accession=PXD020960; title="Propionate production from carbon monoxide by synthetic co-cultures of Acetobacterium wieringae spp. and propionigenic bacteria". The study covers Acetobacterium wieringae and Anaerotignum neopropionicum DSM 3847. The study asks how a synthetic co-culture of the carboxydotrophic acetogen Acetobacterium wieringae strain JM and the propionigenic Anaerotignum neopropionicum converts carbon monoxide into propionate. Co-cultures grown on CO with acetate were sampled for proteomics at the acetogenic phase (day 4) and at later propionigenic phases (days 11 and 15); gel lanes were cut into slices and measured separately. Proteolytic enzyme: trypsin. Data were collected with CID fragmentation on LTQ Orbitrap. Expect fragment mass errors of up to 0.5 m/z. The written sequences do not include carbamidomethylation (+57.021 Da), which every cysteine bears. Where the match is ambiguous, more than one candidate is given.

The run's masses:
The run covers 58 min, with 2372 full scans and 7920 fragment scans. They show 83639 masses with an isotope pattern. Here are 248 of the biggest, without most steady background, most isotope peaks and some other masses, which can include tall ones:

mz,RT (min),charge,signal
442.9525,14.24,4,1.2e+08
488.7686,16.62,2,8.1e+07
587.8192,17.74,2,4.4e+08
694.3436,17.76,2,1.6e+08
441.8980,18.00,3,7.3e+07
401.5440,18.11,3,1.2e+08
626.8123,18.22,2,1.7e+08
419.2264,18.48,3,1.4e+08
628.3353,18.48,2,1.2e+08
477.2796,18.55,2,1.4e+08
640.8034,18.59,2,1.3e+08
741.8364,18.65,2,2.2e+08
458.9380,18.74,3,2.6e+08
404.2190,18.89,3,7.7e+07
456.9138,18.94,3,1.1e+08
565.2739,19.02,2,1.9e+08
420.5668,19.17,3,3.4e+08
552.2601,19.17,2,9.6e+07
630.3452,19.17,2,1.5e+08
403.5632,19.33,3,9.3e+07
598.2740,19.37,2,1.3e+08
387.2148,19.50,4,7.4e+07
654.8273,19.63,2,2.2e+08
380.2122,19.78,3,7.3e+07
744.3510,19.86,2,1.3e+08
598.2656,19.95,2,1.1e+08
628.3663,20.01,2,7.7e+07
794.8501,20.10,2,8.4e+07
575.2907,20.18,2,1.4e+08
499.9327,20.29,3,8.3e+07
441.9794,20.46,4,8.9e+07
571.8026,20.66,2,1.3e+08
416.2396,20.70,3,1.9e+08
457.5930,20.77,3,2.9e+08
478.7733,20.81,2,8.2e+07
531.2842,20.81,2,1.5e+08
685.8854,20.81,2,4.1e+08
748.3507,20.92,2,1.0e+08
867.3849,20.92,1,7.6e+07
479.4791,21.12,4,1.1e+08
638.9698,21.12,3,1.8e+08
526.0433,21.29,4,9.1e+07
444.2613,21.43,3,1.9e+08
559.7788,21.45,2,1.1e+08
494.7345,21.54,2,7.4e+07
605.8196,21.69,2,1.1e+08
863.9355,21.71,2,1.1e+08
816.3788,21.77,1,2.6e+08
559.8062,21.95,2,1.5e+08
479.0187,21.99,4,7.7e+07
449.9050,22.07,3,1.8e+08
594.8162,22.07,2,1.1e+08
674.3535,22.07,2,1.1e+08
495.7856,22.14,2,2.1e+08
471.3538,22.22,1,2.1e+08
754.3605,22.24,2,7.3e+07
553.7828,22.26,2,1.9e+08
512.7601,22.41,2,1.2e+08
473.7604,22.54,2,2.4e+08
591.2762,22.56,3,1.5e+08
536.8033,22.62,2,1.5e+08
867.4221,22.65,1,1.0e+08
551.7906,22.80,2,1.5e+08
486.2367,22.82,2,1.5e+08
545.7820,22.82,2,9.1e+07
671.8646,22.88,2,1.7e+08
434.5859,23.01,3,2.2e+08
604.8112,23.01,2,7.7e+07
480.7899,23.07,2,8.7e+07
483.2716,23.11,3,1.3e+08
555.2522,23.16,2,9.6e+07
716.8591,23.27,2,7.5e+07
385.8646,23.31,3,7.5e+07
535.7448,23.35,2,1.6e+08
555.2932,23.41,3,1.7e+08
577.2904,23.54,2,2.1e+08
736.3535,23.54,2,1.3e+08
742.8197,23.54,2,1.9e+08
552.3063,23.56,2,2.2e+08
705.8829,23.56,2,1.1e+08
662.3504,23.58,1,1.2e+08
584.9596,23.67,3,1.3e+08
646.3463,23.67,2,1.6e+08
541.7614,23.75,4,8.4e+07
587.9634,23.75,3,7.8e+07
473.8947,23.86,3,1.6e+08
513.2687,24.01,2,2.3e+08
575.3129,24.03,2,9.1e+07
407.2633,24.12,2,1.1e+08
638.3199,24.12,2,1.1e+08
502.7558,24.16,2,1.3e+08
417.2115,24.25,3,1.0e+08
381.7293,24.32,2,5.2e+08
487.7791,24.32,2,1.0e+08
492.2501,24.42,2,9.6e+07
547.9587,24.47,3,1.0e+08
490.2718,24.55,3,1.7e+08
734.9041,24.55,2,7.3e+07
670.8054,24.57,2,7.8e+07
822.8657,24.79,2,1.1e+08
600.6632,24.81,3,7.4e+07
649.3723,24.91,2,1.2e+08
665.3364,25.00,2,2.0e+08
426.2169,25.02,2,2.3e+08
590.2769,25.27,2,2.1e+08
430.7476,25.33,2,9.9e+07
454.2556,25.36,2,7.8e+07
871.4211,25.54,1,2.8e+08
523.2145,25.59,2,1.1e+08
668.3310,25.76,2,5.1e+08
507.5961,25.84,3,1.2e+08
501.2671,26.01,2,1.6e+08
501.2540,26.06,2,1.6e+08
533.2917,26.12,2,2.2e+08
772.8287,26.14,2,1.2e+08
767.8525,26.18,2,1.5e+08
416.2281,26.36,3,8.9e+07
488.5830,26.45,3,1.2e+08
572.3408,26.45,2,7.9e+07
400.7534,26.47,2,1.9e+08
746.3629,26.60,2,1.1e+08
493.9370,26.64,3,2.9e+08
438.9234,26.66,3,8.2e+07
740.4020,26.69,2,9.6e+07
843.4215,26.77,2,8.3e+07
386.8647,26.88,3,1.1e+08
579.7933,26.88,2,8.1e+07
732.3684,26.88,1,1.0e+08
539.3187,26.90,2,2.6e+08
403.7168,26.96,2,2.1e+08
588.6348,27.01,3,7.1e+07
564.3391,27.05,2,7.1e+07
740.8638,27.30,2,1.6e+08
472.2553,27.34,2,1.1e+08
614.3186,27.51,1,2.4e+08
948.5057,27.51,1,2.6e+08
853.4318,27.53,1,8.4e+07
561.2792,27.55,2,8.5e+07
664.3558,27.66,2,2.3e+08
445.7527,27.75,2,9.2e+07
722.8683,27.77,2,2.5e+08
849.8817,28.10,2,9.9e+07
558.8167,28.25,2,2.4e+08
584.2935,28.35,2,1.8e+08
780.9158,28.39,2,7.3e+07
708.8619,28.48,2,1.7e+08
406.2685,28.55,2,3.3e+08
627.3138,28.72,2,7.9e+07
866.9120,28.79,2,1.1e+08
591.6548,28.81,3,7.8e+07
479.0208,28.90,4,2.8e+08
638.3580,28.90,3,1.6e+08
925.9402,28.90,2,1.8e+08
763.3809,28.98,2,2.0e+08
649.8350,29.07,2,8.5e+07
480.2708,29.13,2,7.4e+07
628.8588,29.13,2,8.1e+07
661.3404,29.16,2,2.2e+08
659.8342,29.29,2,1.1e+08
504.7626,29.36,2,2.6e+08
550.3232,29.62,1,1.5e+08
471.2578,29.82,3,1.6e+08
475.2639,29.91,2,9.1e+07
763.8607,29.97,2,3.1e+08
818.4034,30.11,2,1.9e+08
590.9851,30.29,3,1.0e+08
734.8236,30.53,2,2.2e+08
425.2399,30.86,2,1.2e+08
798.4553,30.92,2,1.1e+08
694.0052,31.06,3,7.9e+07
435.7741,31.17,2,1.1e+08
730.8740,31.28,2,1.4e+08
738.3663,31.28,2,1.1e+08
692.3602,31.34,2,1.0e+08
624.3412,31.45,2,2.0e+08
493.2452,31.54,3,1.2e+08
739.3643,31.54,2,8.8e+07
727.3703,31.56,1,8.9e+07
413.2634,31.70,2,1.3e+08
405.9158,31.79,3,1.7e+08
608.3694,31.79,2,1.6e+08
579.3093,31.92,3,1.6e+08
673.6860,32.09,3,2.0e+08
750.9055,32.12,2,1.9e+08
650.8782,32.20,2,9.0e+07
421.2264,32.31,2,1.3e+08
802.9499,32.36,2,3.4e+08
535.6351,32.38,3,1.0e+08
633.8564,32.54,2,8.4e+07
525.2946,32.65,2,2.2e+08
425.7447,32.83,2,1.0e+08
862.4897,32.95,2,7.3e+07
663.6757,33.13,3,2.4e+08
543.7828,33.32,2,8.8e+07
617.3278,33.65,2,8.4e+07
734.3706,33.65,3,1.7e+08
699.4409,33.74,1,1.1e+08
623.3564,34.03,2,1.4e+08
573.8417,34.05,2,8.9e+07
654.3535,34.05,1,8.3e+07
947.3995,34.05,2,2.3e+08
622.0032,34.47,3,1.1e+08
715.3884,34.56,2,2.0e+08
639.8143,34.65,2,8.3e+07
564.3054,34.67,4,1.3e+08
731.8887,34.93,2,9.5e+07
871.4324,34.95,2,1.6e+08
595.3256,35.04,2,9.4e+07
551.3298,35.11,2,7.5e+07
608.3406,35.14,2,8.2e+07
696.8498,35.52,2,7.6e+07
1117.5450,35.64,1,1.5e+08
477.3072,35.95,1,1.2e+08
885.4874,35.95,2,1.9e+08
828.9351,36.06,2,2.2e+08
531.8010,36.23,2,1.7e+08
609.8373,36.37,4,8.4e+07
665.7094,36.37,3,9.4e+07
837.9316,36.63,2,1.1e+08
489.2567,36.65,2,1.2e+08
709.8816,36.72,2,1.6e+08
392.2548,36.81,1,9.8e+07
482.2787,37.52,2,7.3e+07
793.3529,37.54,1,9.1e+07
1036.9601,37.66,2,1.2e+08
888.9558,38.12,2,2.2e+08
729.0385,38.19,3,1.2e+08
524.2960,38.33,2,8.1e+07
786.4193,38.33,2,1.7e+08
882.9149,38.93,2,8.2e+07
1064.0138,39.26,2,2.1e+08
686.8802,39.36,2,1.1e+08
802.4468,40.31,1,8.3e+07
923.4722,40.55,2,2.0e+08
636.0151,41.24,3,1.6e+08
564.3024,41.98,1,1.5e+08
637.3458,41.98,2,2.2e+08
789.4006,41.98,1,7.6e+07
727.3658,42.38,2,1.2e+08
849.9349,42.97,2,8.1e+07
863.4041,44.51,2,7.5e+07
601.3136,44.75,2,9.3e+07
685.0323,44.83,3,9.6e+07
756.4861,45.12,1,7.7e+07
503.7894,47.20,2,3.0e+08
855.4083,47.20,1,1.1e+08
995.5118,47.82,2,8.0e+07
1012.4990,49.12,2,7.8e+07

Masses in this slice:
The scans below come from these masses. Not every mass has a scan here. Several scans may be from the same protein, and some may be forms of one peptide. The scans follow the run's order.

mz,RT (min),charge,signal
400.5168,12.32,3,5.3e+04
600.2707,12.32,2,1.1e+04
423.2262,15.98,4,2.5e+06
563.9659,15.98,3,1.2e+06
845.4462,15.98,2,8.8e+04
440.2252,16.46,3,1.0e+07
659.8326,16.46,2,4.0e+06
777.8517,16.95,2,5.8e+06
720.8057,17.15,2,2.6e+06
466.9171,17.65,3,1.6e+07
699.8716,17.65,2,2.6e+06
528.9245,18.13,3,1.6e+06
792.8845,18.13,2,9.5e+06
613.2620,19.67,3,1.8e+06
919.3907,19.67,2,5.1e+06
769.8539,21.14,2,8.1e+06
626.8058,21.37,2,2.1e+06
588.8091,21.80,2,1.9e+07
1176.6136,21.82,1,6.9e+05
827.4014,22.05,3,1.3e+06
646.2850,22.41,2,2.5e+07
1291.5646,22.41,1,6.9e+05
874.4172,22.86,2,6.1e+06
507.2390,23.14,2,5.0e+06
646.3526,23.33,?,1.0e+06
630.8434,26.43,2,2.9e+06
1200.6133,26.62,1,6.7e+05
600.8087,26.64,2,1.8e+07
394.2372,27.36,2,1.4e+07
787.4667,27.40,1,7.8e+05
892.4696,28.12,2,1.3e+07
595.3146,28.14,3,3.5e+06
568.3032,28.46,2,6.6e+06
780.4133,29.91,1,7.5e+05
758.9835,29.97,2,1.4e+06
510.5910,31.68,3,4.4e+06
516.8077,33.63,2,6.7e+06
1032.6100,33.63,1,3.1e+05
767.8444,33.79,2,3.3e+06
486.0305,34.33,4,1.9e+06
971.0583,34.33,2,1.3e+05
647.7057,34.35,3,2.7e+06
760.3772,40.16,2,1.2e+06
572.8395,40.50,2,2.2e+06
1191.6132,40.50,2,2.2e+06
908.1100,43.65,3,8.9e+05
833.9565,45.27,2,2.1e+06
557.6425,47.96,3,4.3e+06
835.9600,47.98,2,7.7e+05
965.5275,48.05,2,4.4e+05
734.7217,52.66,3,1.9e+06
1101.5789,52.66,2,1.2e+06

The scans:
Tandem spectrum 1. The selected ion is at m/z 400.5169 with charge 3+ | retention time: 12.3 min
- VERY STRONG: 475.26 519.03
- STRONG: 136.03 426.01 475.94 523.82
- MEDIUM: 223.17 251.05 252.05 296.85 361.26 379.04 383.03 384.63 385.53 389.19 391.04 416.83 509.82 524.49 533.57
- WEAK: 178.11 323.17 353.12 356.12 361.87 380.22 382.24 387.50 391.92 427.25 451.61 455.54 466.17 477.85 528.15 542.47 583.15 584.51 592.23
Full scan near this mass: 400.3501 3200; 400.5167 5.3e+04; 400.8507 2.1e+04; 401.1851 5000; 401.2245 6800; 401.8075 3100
What each peak is: 592.23 -> y4+; 296.85 -> y4++; 361.26 -> y5++; 426.01 -> y6++; 475.26 -> y7++; 519.03 -> y8++; 251.05 -> b2+; 223.17 -> a2+; 136.03 -> Y immonium
Likeliest peptide: YSVEECKER
P(correct): 0.99

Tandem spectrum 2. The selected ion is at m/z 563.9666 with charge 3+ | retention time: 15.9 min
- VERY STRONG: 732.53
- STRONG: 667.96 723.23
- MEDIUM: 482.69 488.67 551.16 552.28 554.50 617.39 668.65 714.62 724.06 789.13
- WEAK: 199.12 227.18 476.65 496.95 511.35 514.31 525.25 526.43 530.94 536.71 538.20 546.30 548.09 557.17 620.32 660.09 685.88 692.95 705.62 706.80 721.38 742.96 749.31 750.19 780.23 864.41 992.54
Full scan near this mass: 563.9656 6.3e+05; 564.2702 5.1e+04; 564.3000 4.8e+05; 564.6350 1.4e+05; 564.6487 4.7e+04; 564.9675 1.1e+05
What each peak is: 620.32 -> y5+; 749.31 -> y6+; 864.41 -> y7+; 992.54 -> y8+; 496.95 -> y8++; 617.39 -> y10++; 667.96 -> y11++; 732.53 -> y12++; 789.13 -> y13++; 227.18 -> b2+
Likeliest peptide: LIETIKKDENNNMK
P(correct): 0.99

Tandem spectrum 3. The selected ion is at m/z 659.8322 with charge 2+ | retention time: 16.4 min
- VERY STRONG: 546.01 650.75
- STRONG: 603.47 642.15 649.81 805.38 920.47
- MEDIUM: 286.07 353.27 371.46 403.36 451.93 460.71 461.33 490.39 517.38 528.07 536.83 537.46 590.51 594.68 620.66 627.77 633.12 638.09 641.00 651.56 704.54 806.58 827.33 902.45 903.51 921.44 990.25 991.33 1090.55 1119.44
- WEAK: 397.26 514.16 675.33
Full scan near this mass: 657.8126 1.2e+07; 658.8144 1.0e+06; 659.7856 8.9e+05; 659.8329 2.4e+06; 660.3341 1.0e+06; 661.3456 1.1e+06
What each peak is: 461.33 -> y4+; 590.51 -> y5+; 704.54 -> y6+; 805.38 -> y7+; 403.36 -> y7++; 920.47 -> y8+; 460.71 -> y8++; 517.38 -> y9++; 1090.55 -> y10+; 546.01 -> y10++; 603.47 -> y11++; 286.07 -> b3+; 514.16 -> b5+; 902.45 -> y8-H2O+; 903.51 -> y8-NH3+; 536.83 -> y10-H2O++; 650.75 -> precursor-H2O++; 921.44 -> y8+ isotope
Likeliest peptide: LDGLDTNETGKR
P(correct): 0.99

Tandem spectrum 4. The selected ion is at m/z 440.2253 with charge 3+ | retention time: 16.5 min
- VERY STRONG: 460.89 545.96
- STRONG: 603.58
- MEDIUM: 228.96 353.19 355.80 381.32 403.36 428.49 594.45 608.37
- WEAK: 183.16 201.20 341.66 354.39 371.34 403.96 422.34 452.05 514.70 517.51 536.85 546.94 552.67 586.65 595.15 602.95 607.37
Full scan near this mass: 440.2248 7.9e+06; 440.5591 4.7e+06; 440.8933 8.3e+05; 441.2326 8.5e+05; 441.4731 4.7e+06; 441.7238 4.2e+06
Same neutral mass as scan 3, in a different charge state and at about the same time. The peaks in common include that scan's y7++, y8++, y10++ and y11++.
What each peak is: 353.19 -> y6++; 403.36 -> y7++; 460.89 -> y8++; 545.96 -> y10++; 603.58 -> y11++; 228.96 -> b2+; 594.45 -> y11-H2O++
Likeliest peptide: LDGLDTNETGKR
P(correct): 0.99

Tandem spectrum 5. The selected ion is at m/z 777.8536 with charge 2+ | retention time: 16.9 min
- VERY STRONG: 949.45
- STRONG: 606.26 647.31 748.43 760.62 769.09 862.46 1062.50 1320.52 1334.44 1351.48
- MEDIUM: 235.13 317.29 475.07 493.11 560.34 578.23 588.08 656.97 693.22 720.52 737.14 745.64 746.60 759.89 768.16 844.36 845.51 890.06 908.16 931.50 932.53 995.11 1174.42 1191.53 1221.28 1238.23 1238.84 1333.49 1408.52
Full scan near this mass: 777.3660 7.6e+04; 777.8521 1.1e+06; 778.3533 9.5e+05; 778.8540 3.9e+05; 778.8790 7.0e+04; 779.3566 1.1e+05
What each peak is: 317.29 -> y3+; 560.34 -> y5+; 647.31 -> y6+; 748.43 -> y7+; 862.46 -> y8+; 949.45 -> y9+; 1062.50 -> y10+; 1191.53 -> y11+; 1320.52 -> y12+; 235.13 -> b2+; 493.11 -> b4+; 606.26 -> b5+; 693.22 -> b6+; 908.16 -> b8+; 1238.23 -> b11+; 1351.48 -> b12+; 1408.52 -> b13+; 844.36 -> y8-H2O+; 931.50 -> y9-H2O+; 932.53 -> y9-NH3+; 1174.42 -> y11-NH3+; 475.07 -> b4-H2O+; 588.08 -> b5-H2O+; 1221.28 -> b11-NH3+; 1333.49 -> b12-H2O+; 1334.44 -> b12-NH3+; 578.23 -> a5+; 769.09 -> precursor-H2O++
Likeliest peptide: SM[Oxidation]EEISNTSNEIGK
P(correct): 0.99

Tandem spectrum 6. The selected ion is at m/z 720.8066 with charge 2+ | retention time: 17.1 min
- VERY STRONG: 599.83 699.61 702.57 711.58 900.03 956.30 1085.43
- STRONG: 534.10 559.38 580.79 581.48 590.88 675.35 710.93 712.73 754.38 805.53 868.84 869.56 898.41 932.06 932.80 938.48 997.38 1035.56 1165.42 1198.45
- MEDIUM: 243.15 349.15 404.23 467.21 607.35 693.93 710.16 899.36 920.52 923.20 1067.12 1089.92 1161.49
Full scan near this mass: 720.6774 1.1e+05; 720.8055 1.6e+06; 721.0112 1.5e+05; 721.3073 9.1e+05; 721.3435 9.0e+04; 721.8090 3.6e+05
What each peak is: 607.35 -> y5+; 754.38 -> y6+; 956.30 -> y8+; 1085.43 -> y9+; 1198.45 -> y10+; 599.83 -> y10++; 243.15 -> b2+; 1165.42 -> b10+; 590.88 -> y10-H2O++; 467.21 -> b4-H2O+; 711.58 -> precursor-H2O++
Likeliest peptide: EILESDM[Oxidation]TDDEK
P(correct): 0.99

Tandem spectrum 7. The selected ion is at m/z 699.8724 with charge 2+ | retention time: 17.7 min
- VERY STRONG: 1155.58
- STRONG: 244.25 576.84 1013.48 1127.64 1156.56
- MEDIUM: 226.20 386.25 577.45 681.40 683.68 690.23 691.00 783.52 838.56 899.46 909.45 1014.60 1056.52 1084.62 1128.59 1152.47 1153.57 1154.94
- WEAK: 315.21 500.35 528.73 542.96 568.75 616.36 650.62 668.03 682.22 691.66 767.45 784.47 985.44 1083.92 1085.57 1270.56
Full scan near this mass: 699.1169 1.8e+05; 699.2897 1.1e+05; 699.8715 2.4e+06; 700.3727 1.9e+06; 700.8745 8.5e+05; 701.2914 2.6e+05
What each peak is: 244.25 -> y2+; 315.21 -> y3+; 386.25 -> y4+; 616.36 -> y6+; 899.46 -> y9+; 1152.47 -> y11+; 576.84 -> y11++; 650.62 -> y12++; 500.35 -> b4+; 783.52 -> b7+; 1013.48 -> b9+; 1084.62 -> b10+; 1155.58 -> b11+; 226.20 -> y2-H2O+; 985.44 -> a9+; 1056.52 -> a10+; 1127.64 -> a11+; 1014.60 -> b9+ isotope; 1085.57 -> b10+ isotope; 1153.57 -> y11+ isotope; 1156.56 -> b11+ isotope
Likeliest peptide: VFPRPGETEAAPK
P(correct): 0.99

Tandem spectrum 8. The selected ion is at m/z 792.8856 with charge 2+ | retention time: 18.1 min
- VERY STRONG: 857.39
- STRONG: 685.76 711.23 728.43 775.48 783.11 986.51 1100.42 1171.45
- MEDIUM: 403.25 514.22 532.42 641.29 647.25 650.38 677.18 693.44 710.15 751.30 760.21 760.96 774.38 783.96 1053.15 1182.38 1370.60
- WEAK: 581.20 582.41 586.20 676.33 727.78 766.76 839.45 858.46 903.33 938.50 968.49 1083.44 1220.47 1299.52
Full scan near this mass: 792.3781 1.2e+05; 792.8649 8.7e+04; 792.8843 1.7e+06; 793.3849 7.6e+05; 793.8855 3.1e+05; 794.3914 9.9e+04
What each peak is: 403.25 -> y3+; 532.42 -> y4+; 647.25 -> y5+; 760.21 -> y6+; 857.39 -> y7+; 986.51 -> y8+; 1100.42 -> y9+; 1171.45 -> y10+; 586.20 -> y10++; 1299.52 -> y11+; 650.38 -> y11++; 1370.60 -> y12+; 685.76 -> y12++; 728.43 -> b7+; 938.50 -> b9+; 1182.38 -> b11+; 514.22 -> y4-H2O+; 839.45 -> y7-H2O+; 968.49 -> y8-H2O+; 1083.44 -> y9-NH3+; 641.29 -> y11-H2O++; 581.20 -> b6-H2O+; 582.41 -> b6-NH3+; 710.15 -> b7-H2O+; 711.23 -> b7-NH3+; 858.46 -> y7+ isotope
Likeliest peptide: TIAQANEPLDENNR
P(correct): 0.99

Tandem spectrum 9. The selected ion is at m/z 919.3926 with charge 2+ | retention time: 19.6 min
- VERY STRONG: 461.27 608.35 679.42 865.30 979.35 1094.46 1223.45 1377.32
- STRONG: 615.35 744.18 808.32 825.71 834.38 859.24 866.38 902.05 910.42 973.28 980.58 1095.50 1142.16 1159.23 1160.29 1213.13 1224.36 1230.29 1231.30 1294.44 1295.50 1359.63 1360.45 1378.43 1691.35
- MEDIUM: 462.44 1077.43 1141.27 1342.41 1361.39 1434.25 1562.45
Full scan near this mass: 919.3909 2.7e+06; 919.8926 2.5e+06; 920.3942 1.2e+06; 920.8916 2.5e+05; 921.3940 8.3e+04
What each peak is: 461.27 -> y4+; 608.35 -> y5+; 679.42 -> y6+; 808.32 -> y7+; 865.30 -> y8+; 979.35 -> y9+; 1094.46 -> y10+; 1223.45 -> y11+; 1294.44 -> y12+; 834.38 -> y15++; 615.35 -> b6+; 744.18 -> b7+; 859.24 -> b8+; 973.28 -> b9+; 1159.23 -> b11+; 1230.29 -> b12+; 1377.32 -> b13+; 1434.25 -> b14+; 1562.45 -> b15+; 1691.35 -> b16+; 1077.43 -> y10-NH3+; 1141.27 -> b11-H2O+; 1359.63 -> b13-H2O+; 1360.45 -> b13-NH3+; 910.42 -> precursor-H2O++; 462.44 -> y4+ isotope; 866.38 -> y8+ isotope; 1095.50 -> y10+ isotope; 1160.29 -> b11+ isotope; 1224.36 -> y11+ isotope; 1231.30 -> b12+ isotope; 1295.50 -> y12+ isotope; 1361.39 -> b13-NH3+ isotope; 1378.43 -> b13+ isotope
Likeliest peptide: AVEDEAEDNGEAFGQEK
P(correct): 0.99

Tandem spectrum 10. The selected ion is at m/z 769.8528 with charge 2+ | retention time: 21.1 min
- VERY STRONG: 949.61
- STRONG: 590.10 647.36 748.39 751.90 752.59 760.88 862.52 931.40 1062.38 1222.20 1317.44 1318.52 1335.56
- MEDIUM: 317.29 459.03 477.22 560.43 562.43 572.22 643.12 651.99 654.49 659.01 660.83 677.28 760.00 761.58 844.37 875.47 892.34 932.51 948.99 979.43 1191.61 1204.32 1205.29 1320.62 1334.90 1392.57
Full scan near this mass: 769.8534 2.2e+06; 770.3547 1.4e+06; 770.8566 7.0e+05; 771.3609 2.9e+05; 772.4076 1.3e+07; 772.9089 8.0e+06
Relative to scan 5, this peptide measures about 16.00 Da lighter. Shared peaks include that scan's y3+, y5+, y6+, y7+, y8+, y9+, y11+ and y12+. Moved by the same mass: scan 5's b4+ to 477.22, b6+ to 677.28, b8+ to 892.34, b12+ to 1335.56, b13+ to 1392.57.
What each peak is: 317.29 -> y3+; 560.43 -> y5+; 647.36 -> y6+; 748.39 -> y7+; 862.52 -> y8+; 949.61 -> y9+; 1191.61 -> y11+; 1320.62 -> y12+; 660.83 -> y12++; 477.22 -> b4+; 677.28 -> b6+; 892.34 -> b8+; 979.43 -> b9+; 1335.56 -> b12+; 1392.57 -> b13+; 844.37 -> y8-H2O+; 931.40 -> y9-H2O+; 651.99 -> y12-H2O++; 459.03 -> b4-H2O+; 572.22 -> b5-H2O+; 875.47 -> b8-NH3+; 760.88 -> precursor-H2O++; 761.58 -> precursor-NH3++
Likeliest peptide: SMEEISNTSNEIGK
P(correct): 0.99

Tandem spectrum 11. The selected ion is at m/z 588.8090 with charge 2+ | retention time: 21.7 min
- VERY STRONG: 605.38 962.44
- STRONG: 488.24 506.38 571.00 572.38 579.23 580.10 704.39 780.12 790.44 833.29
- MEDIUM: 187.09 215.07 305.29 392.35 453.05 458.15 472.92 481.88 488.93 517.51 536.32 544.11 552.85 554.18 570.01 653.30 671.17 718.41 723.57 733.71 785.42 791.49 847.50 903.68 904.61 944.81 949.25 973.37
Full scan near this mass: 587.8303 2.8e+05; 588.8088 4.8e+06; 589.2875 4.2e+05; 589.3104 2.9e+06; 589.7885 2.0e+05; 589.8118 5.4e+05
What each peak is: 305.29 -> y3+; 392.35 -> y4+; 506.38 -> y5+; 605.38 -> y6+; 704.39 -> y7+; 833.29 -> y8+; 962.44 -> y9+; 481.88 -> y9++; 215.07 -> b2+; 572.38 -> b5+; 671.17 -> b6+; 785.42 -> b7+; 973.37 -> b9+; 488.24 -> y5-H2O+; 554.18 -> b5-H2O+; 653.30 -> b6-H2O+; 187.09 -> a2+ or y2-NH3+; 472.92 -> y9-H2O++ or b4+
Likeliest peptide: TLEEVVNSTGK
P(correct): 0.99

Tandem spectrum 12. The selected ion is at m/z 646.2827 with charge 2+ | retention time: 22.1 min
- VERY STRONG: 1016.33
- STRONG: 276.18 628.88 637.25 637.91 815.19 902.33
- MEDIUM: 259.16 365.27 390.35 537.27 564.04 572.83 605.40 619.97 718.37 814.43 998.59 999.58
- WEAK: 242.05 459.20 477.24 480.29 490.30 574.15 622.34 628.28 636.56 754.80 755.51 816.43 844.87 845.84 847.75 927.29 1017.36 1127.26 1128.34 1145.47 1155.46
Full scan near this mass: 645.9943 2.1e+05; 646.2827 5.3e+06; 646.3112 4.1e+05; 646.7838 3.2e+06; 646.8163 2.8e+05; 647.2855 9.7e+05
What each peak is: 365.27 -> y3+; 480.29 -> y4+; 537.27 -> y5+; 815.19 -> y7+; 902.33 -> y8+; 1016.33 -> y9+; 572.83 -> y10++; 276.18 -> b2+; 390.35 -> b3+; 477.24 -> b4+; 755.51 -> b6+; 927.29 -> b8+; 1145.47 -> b10+; 998.59 -> y9-H2O+; 259.16 -> b2-NH3+; 459.20 -> b4-H2O+; 622.34 -> b5-H2O+; 1128.34 -> b10-NH3+; 637.25 -> precursor-H2O++; 1017.36 -> y9+ isotope
Likeliest peptide: FQNSYDGDFAK
P(correct): 0.99

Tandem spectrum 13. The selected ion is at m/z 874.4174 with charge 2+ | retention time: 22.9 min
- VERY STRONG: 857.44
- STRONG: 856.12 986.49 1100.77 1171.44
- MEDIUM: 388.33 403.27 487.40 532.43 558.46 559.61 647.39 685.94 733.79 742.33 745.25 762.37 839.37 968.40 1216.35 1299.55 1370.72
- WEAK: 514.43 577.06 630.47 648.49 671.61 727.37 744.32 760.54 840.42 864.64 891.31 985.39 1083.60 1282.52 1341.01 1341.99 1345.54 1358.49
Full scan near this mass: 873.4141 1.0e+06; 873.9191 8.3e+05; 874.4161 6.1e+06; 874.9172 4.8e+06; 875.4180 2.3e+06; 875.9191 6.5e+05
Against scan 8, this peptide measures about 163.06 Da heavier. The peaks in common include that scan's y6+, y7+, y8+, y9+, y10+, y11+, y12+ and y12++. Shifted by that mass: scan 8's b7+ to 891.31 (b8+ here), b11+ to 1345.54 (b12+ here).
What each peak is: 403.27 -> y3+; 532.43 -> y4+; 647.39 -> y5+; 760.54 -> y6+; 857.44 -> y7+; 986.49 -> y8+; 1100.77 -> y9+; 1171.44 -> y10+; 1299.55 -> y11+; 1370.72 -> y12+; 685.94 -> y12++; 762.37 -> b7+; 891.31 -> b8+; 1345.54 -> b12+; 839.37 -> y7-H2O+; 968.40 -> y8-H2O+; 1282.52 -> y11-NH3+; 744.32 -> b7-H2O+; 745.25 -> b7-NH3+
Likeliest peptide: YTIAQANEPLDENNR
P(correct): 0.99

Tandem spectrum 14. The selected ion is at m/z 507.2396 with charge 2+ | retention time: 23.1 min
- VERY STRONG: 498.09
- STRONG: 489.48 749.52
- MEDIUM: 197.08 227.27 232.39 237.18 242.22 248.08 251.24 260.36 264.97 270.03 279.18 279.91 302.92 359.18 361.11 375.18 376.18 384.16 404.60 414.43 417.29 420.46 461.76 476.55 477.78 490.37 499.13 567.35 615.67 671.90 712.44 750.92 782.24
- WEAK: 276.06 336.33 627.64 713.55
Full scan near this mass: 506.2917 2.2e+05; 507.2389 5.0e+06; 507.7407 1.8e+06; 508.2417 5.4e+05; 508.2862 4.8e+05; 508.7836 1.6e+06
What each peak is: none
Likeliest peptide: no reliable match

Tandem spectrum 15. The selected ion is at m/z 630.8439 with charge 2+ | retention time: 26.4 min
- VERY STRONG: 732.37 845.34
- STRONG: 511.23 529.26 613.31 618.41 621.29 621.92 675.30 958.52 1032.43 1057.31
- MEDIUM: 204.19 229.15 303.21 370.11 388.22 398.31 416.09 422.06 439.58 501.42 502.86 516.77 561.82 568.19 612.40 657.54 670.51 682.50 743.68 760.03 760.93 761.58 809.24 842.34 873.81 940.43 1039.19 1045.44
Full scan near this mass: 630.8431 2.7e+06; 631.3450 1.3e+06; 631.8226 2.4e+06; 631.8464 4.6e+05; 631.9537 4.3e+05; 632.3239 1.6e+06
What each peak is: 204.19 -> y2+; 618.41 -> y6+; 675.30 -> y7+; 732.37 -> y8+; 845.34 -> y9+; 1045.44 -> y11+; 416.09 -> b5+; 529.26 -> b6+; 1057.31 -> b12+; 398.31 -> b5-H2O+; 511.23 -> b6-H2O+; 568.19 -> b7-H2O+; 388.22 -> a5+; 501.42 -> a6+; 303.21 -> y3+ or b4+; 958.52 -> y10+ or b11+; 621.92 -> precursor-H2O++
Likeliest peptide: SGASILGGDTVVGK
P(correct): 0.99

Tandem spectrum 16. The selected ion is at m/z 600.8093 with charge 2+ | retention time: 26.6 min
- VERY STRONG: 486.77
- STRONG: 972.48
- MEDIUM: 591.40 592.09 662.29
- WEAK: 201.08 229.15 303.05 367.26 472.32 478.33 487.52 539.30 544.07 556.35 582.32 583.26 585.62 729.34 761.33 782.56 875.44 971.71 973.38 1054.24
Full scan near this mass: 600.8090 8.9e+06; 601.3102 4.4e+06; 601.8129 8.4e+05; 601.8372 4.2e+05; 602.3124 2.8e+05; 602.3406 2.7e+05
What each peak is: 662.29 -> y6+; 972.48 -> y9+; 486.77 -> y9++; 229.15 -> b2+; 539.30 -> b5+; 201.08 -> a2+; 973.38 -> y9+ isotope
Likeliest peptide: DIPNVSEDALK
P(correct): 0.99

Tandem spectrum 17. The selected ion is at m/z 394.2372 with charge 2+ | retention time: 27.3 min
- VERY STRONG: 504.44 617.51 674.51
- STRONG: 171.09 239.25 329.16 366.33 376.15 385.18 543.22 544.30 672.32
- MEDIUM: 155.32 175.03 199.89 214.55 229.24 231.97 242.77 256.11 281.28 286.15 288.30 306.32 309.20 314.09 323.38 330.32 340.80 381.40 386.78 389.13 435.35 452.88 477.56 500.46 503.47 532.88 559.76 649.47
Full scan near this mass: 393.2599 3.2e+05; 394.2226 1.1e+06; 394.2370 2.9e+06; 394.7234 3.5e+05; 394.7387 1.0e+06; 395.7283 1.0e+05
What each peak is: 175.03 -> y1+; 288.30 -> y2+; 389.13 -> y3+; 504.44 -> y4+; 617.51 -> y5+; 674.51 -> y6+; 171.09 -> b2+; 500.46 -> b5+; 381.40 -> b4-H2O+; 256.11 -> a3+; 385.18 -> precursor-H2O++
Likeliest peptide: LGLDTLR
P(correct): 0.95

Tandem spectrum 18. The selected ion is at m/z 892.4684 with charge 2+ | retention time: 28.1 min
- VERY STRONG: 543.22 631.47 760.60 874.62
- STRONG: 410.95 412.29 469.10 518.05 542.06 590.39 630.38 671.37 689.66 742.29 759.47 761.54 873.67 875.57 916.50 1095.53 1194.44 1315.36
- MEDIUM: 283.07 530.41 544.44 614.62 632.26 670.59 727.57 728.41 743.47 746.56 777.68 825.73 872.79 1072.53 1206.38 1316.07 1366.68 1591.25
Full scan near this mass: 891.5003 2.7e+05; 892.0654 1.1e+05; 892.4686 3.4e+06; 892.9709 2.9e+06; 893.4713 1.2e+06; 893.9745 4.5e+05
What each peak is: 590.39 -> y5+; 916.50 -> y8+; 1072.53 -> y10+; 469.10 -> b5+; 1095.53 -> b11+; 1194.44 -> b12+; 671.37 -> y6-H2O+
Likeliest peptide: AVQAVDQGVNIVNETAR
P(correct): 0.90

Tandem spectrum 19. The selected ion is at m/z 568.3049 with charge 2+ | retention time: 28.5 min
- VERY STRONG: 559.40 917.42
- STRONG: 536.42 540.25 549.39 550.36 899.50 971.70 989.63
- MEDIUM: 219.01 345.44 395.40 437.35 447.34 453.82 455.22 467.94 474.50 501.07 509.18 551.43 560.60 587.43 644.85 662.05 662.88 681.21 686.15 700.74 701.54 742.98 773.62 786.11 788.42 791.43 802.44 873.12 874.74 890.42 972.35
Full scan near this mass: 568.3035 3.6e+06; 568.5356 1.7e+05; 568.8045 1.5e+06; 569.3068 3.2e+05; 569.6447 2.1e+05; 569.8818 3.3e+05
What each peak is: 345.44 -> y3+; 474.50 -> y4+; 587.43 -> y5+; 802.44 -> y7+; 917.42 -> y8+; 549.39 -> b5+; 791.43 -> b7+; 890.42 -> b8+; 989.63 -> b9+; 899.50 -> y8-H2O+; 773.62 -> b7-H2O+; 971.70 -> b9-H2O+; 559.40 -> precursor-H2O++
Likeliest peptide: AFDTNLEVVK
P(correct): 0.99

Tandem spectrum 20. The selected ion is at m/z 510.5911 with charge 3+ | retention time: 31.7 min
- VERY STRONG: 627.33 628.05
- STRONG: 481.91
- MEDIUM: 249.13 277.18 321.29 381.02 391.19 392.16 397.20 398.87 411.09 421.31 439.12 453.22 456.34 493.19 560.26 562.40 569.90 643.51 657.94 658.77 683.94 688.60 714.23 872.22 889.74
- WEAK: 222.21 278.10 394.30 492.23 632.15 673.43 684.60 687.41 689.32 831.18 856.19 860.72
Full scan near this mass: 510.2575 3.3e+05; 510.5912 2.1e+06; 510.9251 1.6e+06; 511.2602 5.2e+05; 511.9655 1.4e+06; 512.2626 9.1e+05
What each peak is: 398.87 -> y7++; 569.90 -> y10++; 627.33 -> y11++; 277.18 -> b2+; 481.91 -> b8++; 249.13 -> a2+ or y4++
Likeliest peptide: YLDLNDLDAHVNK
P(correct): 0.99

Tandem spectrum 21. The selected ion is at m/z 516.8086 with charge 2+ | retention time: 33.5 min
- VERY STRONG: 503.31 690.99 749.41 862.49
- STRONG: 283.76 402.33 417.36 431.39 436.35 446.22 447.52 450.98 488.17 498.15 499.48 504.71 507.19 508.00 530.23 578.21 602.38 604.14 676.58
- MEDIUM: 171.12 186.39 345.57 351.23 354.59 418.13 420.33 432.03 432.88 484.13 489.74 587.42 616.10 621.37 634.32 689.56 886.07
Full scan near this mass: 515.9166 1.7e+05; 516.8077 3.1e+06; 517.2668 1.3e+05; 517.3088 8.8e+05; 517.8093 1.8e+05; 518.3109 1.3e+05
What each peak is: 446.22 -> y4+; 503.31 -> y5+; 602.38 -> y6+; 749.41 -> y7+; 862.49 -> y8+; 432.03 -> y8++; 171.12 -> b2+; 431.39 -> b4+; 530.23 -> b5+; 587.42 -> b6+; 508.00 -> precursor-H2O++
Likeliest peptide: GIIFVGAEVK
P(correct): 0.99

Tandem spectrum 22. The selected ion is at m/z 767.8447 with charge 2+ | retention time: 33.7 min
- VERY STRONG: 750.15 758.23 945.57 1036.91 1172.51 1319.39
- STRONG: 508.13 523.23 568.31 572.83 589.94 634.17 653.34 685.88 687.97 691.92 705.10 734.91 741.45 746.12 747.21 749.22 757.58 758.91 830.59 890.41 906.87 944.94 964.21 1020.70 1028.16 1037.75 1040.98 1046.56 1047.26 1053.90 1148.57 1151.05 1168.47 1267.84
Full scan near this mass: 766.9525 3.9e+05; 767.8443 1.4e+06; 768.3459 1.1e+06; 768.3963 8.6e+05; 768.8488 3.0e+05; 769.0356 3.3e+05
What each peak is: 830.59 -> y7+; 945.57 -> y8+; 1172.51 -> y10+; 1319.39 -> y11+; 705.10 -> b6+; 1168.47 -> b10+; 890.41 -> b8-NH3+; 758.91 -> precursor-H2O++
Likeliest peptide: SQFNLDDSFNGKY
P(correct): 0.90

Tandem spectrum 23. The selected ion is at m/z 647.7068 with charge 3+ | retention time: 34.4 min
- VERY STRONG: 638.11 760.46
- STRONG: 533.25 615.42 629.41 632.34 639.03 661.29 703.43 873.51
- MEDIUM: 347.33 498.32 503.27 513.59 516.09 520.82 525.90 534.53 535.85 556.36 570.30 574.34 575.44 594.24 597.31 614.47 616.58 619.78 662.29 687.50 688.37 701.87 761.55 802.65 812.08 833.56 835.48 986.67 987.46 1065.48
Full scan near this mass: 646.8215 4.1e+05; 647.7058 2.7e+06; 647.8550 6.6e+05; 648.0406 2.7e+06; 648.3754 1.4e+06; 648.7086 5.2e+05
What each peak is: 703.43 -> y7+; 802.65 -> y8+; 873.51 -> y9+; 986.67 -> y10+; 570.30 -> b10++; 619.78 -> b11++; 812.08 -> b15++; 629.41 -> y6-NH3+; 525.90 -> b9-H2O++
Likeliest peptide: RVEKVEDVLAVGDIVTAK
P(correct): 0.90

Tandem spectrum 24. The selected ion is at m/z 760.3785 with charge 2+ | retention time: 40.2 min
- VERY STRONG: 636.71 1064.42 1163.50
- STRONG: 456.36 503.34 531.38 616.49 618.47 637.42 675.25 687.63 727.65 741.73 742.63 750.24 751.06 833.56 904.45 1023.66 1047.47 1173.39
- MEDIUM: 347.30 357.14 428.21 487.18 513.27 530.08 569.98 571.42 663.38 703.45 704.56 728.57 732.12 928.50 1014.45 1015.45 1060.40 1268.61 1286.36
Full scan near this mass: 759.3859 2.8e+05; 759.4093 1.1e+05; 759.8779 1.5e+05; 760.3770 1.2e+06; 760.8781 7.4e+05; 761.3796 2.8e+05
What each peak is: 347.30 -> y3+; 704.56 -> y6+; 833.56 -> y7+; 904.45 -> y8+; 1064.42 -> y9+; 1163.50 -> y10+; 357.14 -> b3+; 456.36 -> b4+; 616.49 -> b5+; 1060.40 -> b9+; 571.42 -> y5-H2O+; 1047.47 -> y9-NH3+; 1268.61 -> b11-H2O+; 428.21 -> a4+
Likeliest peptide: LGWVCAEDEILSK
P(correct): 0.99

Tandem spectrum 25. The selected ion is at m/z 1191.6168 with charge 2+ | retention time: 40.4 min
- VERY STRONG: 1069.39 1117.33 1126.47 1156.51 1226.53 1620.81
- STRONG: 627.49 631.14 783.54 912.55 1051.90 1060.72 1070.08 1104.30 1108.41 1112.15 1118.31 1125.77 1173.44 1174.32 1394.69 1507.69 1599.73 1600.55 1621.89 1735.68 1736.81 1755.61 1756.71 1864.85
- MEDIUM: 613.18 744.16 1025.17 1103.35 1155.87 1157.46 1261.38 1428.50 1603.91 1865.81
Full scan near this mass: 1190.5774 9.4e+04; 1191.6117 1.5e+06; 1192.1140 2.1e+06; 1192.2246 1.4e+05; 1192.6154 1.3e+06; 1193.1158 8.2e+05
What each peak is: none
Likeliest peptide: unidentified

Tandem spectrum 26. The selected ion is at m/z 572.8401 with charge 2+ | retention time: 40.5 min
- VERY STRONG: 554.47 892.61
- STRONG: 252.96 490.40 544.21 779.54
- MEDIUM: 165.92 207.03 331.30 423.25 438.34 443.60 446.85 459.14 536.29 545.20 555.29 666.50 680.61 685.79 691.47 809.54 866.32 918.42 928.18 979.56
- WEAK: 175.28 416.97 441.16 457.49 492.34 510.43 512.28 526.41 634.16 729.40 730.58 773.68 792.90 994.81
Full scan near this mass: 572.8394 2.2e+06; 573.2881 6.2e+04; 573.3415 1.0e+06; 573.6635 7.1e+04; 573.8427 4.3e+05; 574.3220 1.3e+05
What each peak is: 165.92 -> y1+; 252.96 -> y2+; 691.47 -> y6+; 918.42 -> y8+; 666.50 -> b6+; 779.54 -> b7+; 892.61 -> b8+; 979.56 -> b9+; 490.40 -> b9++
Likeliest peptide: LIARPDIISF
P(correct): 0.99

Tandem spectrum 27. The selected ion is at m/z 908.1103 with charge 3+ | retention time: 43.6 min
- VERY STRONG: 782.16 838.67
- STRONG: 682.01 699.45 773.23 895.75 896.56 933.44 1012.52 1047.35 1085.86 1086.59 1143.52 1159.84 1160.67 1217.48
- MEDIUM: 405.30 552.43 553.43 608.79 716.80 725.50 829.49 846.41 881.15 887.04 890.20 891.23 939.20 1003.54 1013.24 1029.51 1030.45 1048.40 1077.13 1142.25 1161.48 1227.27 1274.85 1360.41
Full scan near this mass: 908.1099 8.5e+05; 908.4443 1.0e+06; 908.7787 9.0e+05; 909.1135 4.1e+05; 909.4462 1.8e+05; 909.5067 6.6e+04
What each peak is: 405.30 -> y3+; 552.43 -> y4+; 699.45 -> y5+; 846.41 -> y6+; 933.44 -> y7+; 1047.35 -> y8+; 1085.86 -> y19++; 1227.27 -> y22++; 682.01 -> b13++; 725.50 -> b14++; 782.16 -> b15++; 838.67 -> b16++; 895.75 -> b17++; 939.20 -> b18++; 1012.52 -> b19++; 1159.84 -> b21++; 1217.48 -> b22++; 1274.85 -> b23++; 1029.51 -> y8-H2O+; 1030.45 -> y8-NH3+; 1143.52 -> y9-NH3+; 608.79 -> b12-H2O++; 773.23 -> b15-H2O++; 1003.54 -> b19-H2O++; 716.80 -> b14-H2O++ or b14-NH3++; 829.49 -> b16-H2O++ or y6-NH3+; 1048.40 -> y8+ isotope
Likeliest peptide: LRPGEPPTVESAQSLLNSM[Oxidation]FFDDR
P(correct): 0.99

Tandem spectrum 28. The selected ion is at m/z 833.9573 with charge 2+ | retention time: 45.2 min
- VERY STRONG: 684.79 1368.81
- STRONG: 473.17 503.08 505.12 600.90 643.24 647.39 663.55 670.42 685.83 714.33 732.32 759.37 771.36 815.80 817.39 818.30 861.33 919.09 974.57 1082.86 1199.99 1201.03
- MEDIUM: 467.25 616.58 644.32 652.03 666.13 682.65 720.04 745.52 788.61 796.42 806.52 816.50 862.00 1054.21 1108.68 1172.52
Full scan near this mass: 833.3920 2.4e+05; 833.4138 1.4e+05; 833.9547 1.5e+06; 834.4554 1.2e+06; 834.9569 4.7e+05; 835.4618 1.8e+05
What each peak is: 714.33 -> y6+; 861.33 -> y7+; 974.57 -> y8+; 600.90 -> y10++; 1368.81 -> y12+; 684.79 -> y12++; 467.25 -> b6+; 806.52 -> b9+
Likeliest peptide: AGGLPAPELFPVEELK
P(correct): 0.90

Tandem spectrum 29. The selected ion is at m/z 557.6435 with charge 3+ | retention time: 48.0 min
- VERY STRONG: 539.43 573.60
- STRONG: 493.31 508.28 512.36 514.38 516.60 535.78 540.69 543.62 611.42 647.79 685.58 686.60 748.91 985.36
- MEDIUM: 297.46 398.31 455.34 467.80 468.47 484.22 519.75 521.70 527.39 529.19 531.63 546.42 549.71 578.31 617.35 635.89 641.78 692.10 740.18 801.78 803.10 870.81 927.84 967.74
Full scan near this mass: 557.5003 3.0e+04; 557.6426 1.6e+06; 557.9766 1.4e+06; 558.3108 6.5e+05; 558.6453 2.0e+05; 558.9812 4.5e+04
What each peak is: 516.60 -> y4+; 573.60 -> y5+; 686.60 -> y6+; 801.78 -> y7+; 611.42 -> b5+; 870.81 -> b8+; 493.31 -> b9++; 635.89 -> b12++; 740.18 -> b14-H2O++; 578.31 -> b11++ or y11-H2O++; 748.91 -> b14++ or y14-H2O++
Likeliest peptide: RLDLLDGSDIGDLLR
P(correct): 0.99

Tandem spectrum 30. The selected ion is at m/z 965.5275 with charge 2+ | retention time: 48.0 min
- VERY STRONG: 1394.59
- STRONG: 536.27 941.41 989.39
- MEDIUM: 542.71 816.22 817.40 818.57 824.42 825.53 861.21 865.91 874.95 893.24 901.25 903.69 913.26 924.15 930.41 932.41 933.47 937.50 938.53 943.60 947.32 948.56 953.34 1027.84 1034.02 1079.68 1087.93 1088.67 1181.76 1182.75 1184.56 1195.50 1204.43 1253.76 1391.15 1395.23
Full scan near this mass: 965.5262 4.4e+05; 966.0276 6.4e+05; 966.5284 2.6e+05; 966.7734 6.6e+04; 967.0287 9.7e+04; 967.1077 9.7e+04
What each peak is: 536.27 -> y5+; 861.21 -> y8+; 989.39 -> y9+; 1088.67 -> y10+; 941.41 -> b9+; 1184.56 -> b11+; 1394.59 -> b13+; 874.95 -> b17++; 824.42 -> b8-H2O+; 825.53 -> b16++ or b8-NH3+
Likeliest peptide: AIDMINAIVKDPIPGTVY
P(correct): 0.99

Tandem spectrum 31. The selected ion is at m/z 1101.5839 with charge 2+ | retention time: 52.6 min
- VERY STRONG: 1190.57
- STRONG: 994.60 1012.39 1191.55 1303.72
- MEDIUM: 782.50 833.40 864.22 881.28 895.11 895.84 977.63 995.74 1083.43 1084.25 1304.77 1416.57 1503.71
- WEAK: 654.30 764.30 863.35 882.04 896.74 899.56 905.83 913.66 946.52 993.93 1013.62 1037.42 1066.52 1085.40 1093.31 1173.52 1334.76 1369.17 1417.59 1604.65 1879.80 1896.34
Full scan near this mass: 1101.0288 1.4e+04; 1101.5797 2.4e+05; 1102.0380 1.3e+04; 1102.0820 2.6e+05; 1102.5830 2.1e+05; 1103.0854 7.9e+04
What each peak is: 833.40 -> y7+; 946.52 -> y8+; 1190.57 -> y10+; 1303.72 -> y11+; 1416.57 -> y12+; 1503.71 -> y13+; 1604.65 -> y14+; 899.56 -> b9+; 1012.39 -> b10+; 1173.52 -> y10-NH3+; 881.28 -> b9-H2O+; 994.60 -> b10-H2O+; 1191.55 -> y10+ isotope; 1304.77 -> y11+ isotope; 1417.59 -> y12+ isotope
Likeliest peptide: QIVSVATSLIPFLENDDANR
P(correct): 0.90

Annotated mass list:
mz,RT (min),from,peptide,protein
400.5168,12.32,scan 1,YSVEECKER,rpoB
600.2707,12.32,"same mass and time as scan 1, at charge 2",YSVEECKER,rpoB
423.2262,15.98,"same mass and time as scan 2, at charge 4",LIETIKKDENNNMK,rpoB
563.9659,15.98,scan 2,LIETIKKDENNNMK,rpoB
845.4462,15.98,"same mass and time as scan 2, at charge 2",LIETIKKDENNNMK,rpoB
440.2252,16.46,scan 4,LDGLDTNETGKR,pnp
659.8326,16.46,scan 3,LDGLDTNETGKR,pnp
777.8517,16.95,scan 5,SM[Oxidation]EEISNTSNEIGK,tsr
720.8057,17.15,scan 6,EILESDM[Oxidation]TDDEK,rpoB
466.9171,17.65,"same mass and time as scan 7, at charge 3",VFPRPGETEAAPK,tsr
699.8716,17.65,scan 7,VFPRPGETEAAPK,tsr
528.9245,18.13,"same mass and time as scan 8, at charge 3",TIAQANEPLDENNR,rpoB
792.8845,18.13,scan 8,TIAQANEPLDENNR,rpoB
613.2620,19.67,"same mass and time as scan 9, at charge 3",AVEDEAEDNGEAFGQEK,tsr
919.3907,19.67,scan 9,AVEDEAEDNGEAFGQEK,tsr
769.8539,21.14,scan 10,SMEEISNTSNEIGK,tsr
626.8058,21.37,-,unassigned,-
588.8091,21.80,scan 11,TLEEVVNSTGK,tsr
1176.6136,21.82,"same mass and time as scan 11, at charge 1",TLEEVVNSTGK,tsr
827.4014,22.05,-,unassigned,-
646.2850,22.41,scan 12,FQNSYDGDFAK,tsr
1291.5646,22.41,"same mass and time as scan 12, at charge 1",FQNSYDGDFAK,tsr
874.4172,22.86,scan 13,YTIAQANEPLDENNR,rpoB
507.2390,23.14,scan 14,unassigned,-
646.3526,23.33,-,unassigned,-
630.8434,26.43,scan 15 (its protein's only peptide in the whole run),SGASILGGDTVVGK,Serine acetyltransferase (A0A5D0WJ46) (rests on one peptide)
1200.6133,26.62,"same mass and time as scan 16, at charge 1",DIPNVSEDALK,rpoB
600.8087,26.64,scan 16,DIPNVSEDALK,rpoB
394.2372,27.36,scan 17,LGLDTLR,tsr
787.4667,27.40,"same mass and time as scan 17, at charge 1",LGLDTLR,tsr
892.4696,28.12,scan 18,AVQAVDQGVNIVNETAR,tsr
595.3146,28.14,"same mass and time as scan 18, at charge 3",AVQAVDQGVNIVNETAR,tsr
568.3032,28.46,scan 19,AFDTNLEVVK,pnp
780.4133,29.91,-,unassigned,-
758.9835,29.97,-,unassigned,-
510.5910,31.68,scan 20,YLDLNDLDAHVNK,2-aminoadipate transaminase (A0A136WIH9)
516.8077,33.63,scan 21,GIIFVGAEVK,rpoB
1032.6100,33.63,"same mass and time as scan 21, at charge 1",GIIFVGAEVK,rpoB
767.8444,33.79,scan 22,SQFNLDDSFNGKY,tsr
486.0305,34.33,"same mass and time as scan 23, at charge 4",RVEKVEDVLAVGDIVTAK,pnp
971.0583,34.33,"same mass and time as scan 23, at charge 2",RVEKVEDVLAVGDIVTAK,pnp
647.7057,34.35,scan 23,RVEKVEDVLAVGDIVTAK,pnp
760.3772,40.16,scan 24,LGWVCAEDEILSK,2-aminoadipate transaminase (A0A136WIH9)
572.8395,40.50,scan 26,LIARPDIISF,2-aminoadipate transaminase (A0A136WIH9)
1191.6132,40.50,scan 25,unassigned,-
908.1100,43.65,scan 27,LRPGEPPTVESAQSLLNSM[Oxidation]FFDDR,rpoB
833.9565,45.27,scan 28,AGGLPAPELFPVEELK,2-aminoadipate transaminase (A0A136WIH9)
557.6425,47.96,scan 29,RLDLLDGSDIGDLLR,2-aminoadipate transaminase (A0A136WIH9)
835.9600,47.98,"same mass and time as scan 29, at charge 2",RLDLLDGSDIGDLLR,2-aminoadipate transaminase (A0A136WIH9)
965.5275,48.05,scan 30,AIDMINAIVKDPIPGTVY,pnp
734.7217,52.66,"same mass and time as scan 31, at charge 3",QIVSVATSLIPFLENDDANR,rpoB
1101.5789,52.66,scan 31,QIVSVATSLIPFLENDDANR,rpoB

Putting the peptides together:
- Scans 1, 2, 6, 8, 13, 16, 21, 27 and 31: 9 peptides of DNA-directed RNA polymerase subunit beta (rpoB, A0A1F2PEM3, Acetobacterium wieringae). These scans cover residues 77-85, 218-231, 244-267, 374-385, 595-609, 642-661, 829-839 and 845-854 of its 1223 residues.
- Scans 3, 4, 19, 23 and 30: 4 peptides of Polyribonucleotide nucleotidyltransferase (pnp, A0A136WDG9, Anaerotignum neopropionicum). These scans cover residues 206-215, 370-381, 617-634 and 667-684 of its 715 residues.
- Scans 5, 7, 9, 10, 11, 12, 17, 18 and 22: 8 peptides of Methyl-accepting chemotaxis protein I (tsr, A0A136WDW7, Anaerotignum neopropionicum). These scans cover residues 86-92, 153-165, 303-313, 412-425, 486-513 and 585-614 of its 614 residues.
- Scans 20, 24, 26, 28 and 29: 5 peptides of 2-aminoadipate transaminase (lysN_2, A0A136WIH9, Anaerotignum neopropionicum). These scans cover residues 7-47, 244-256 and 279-291 of its 394 residues.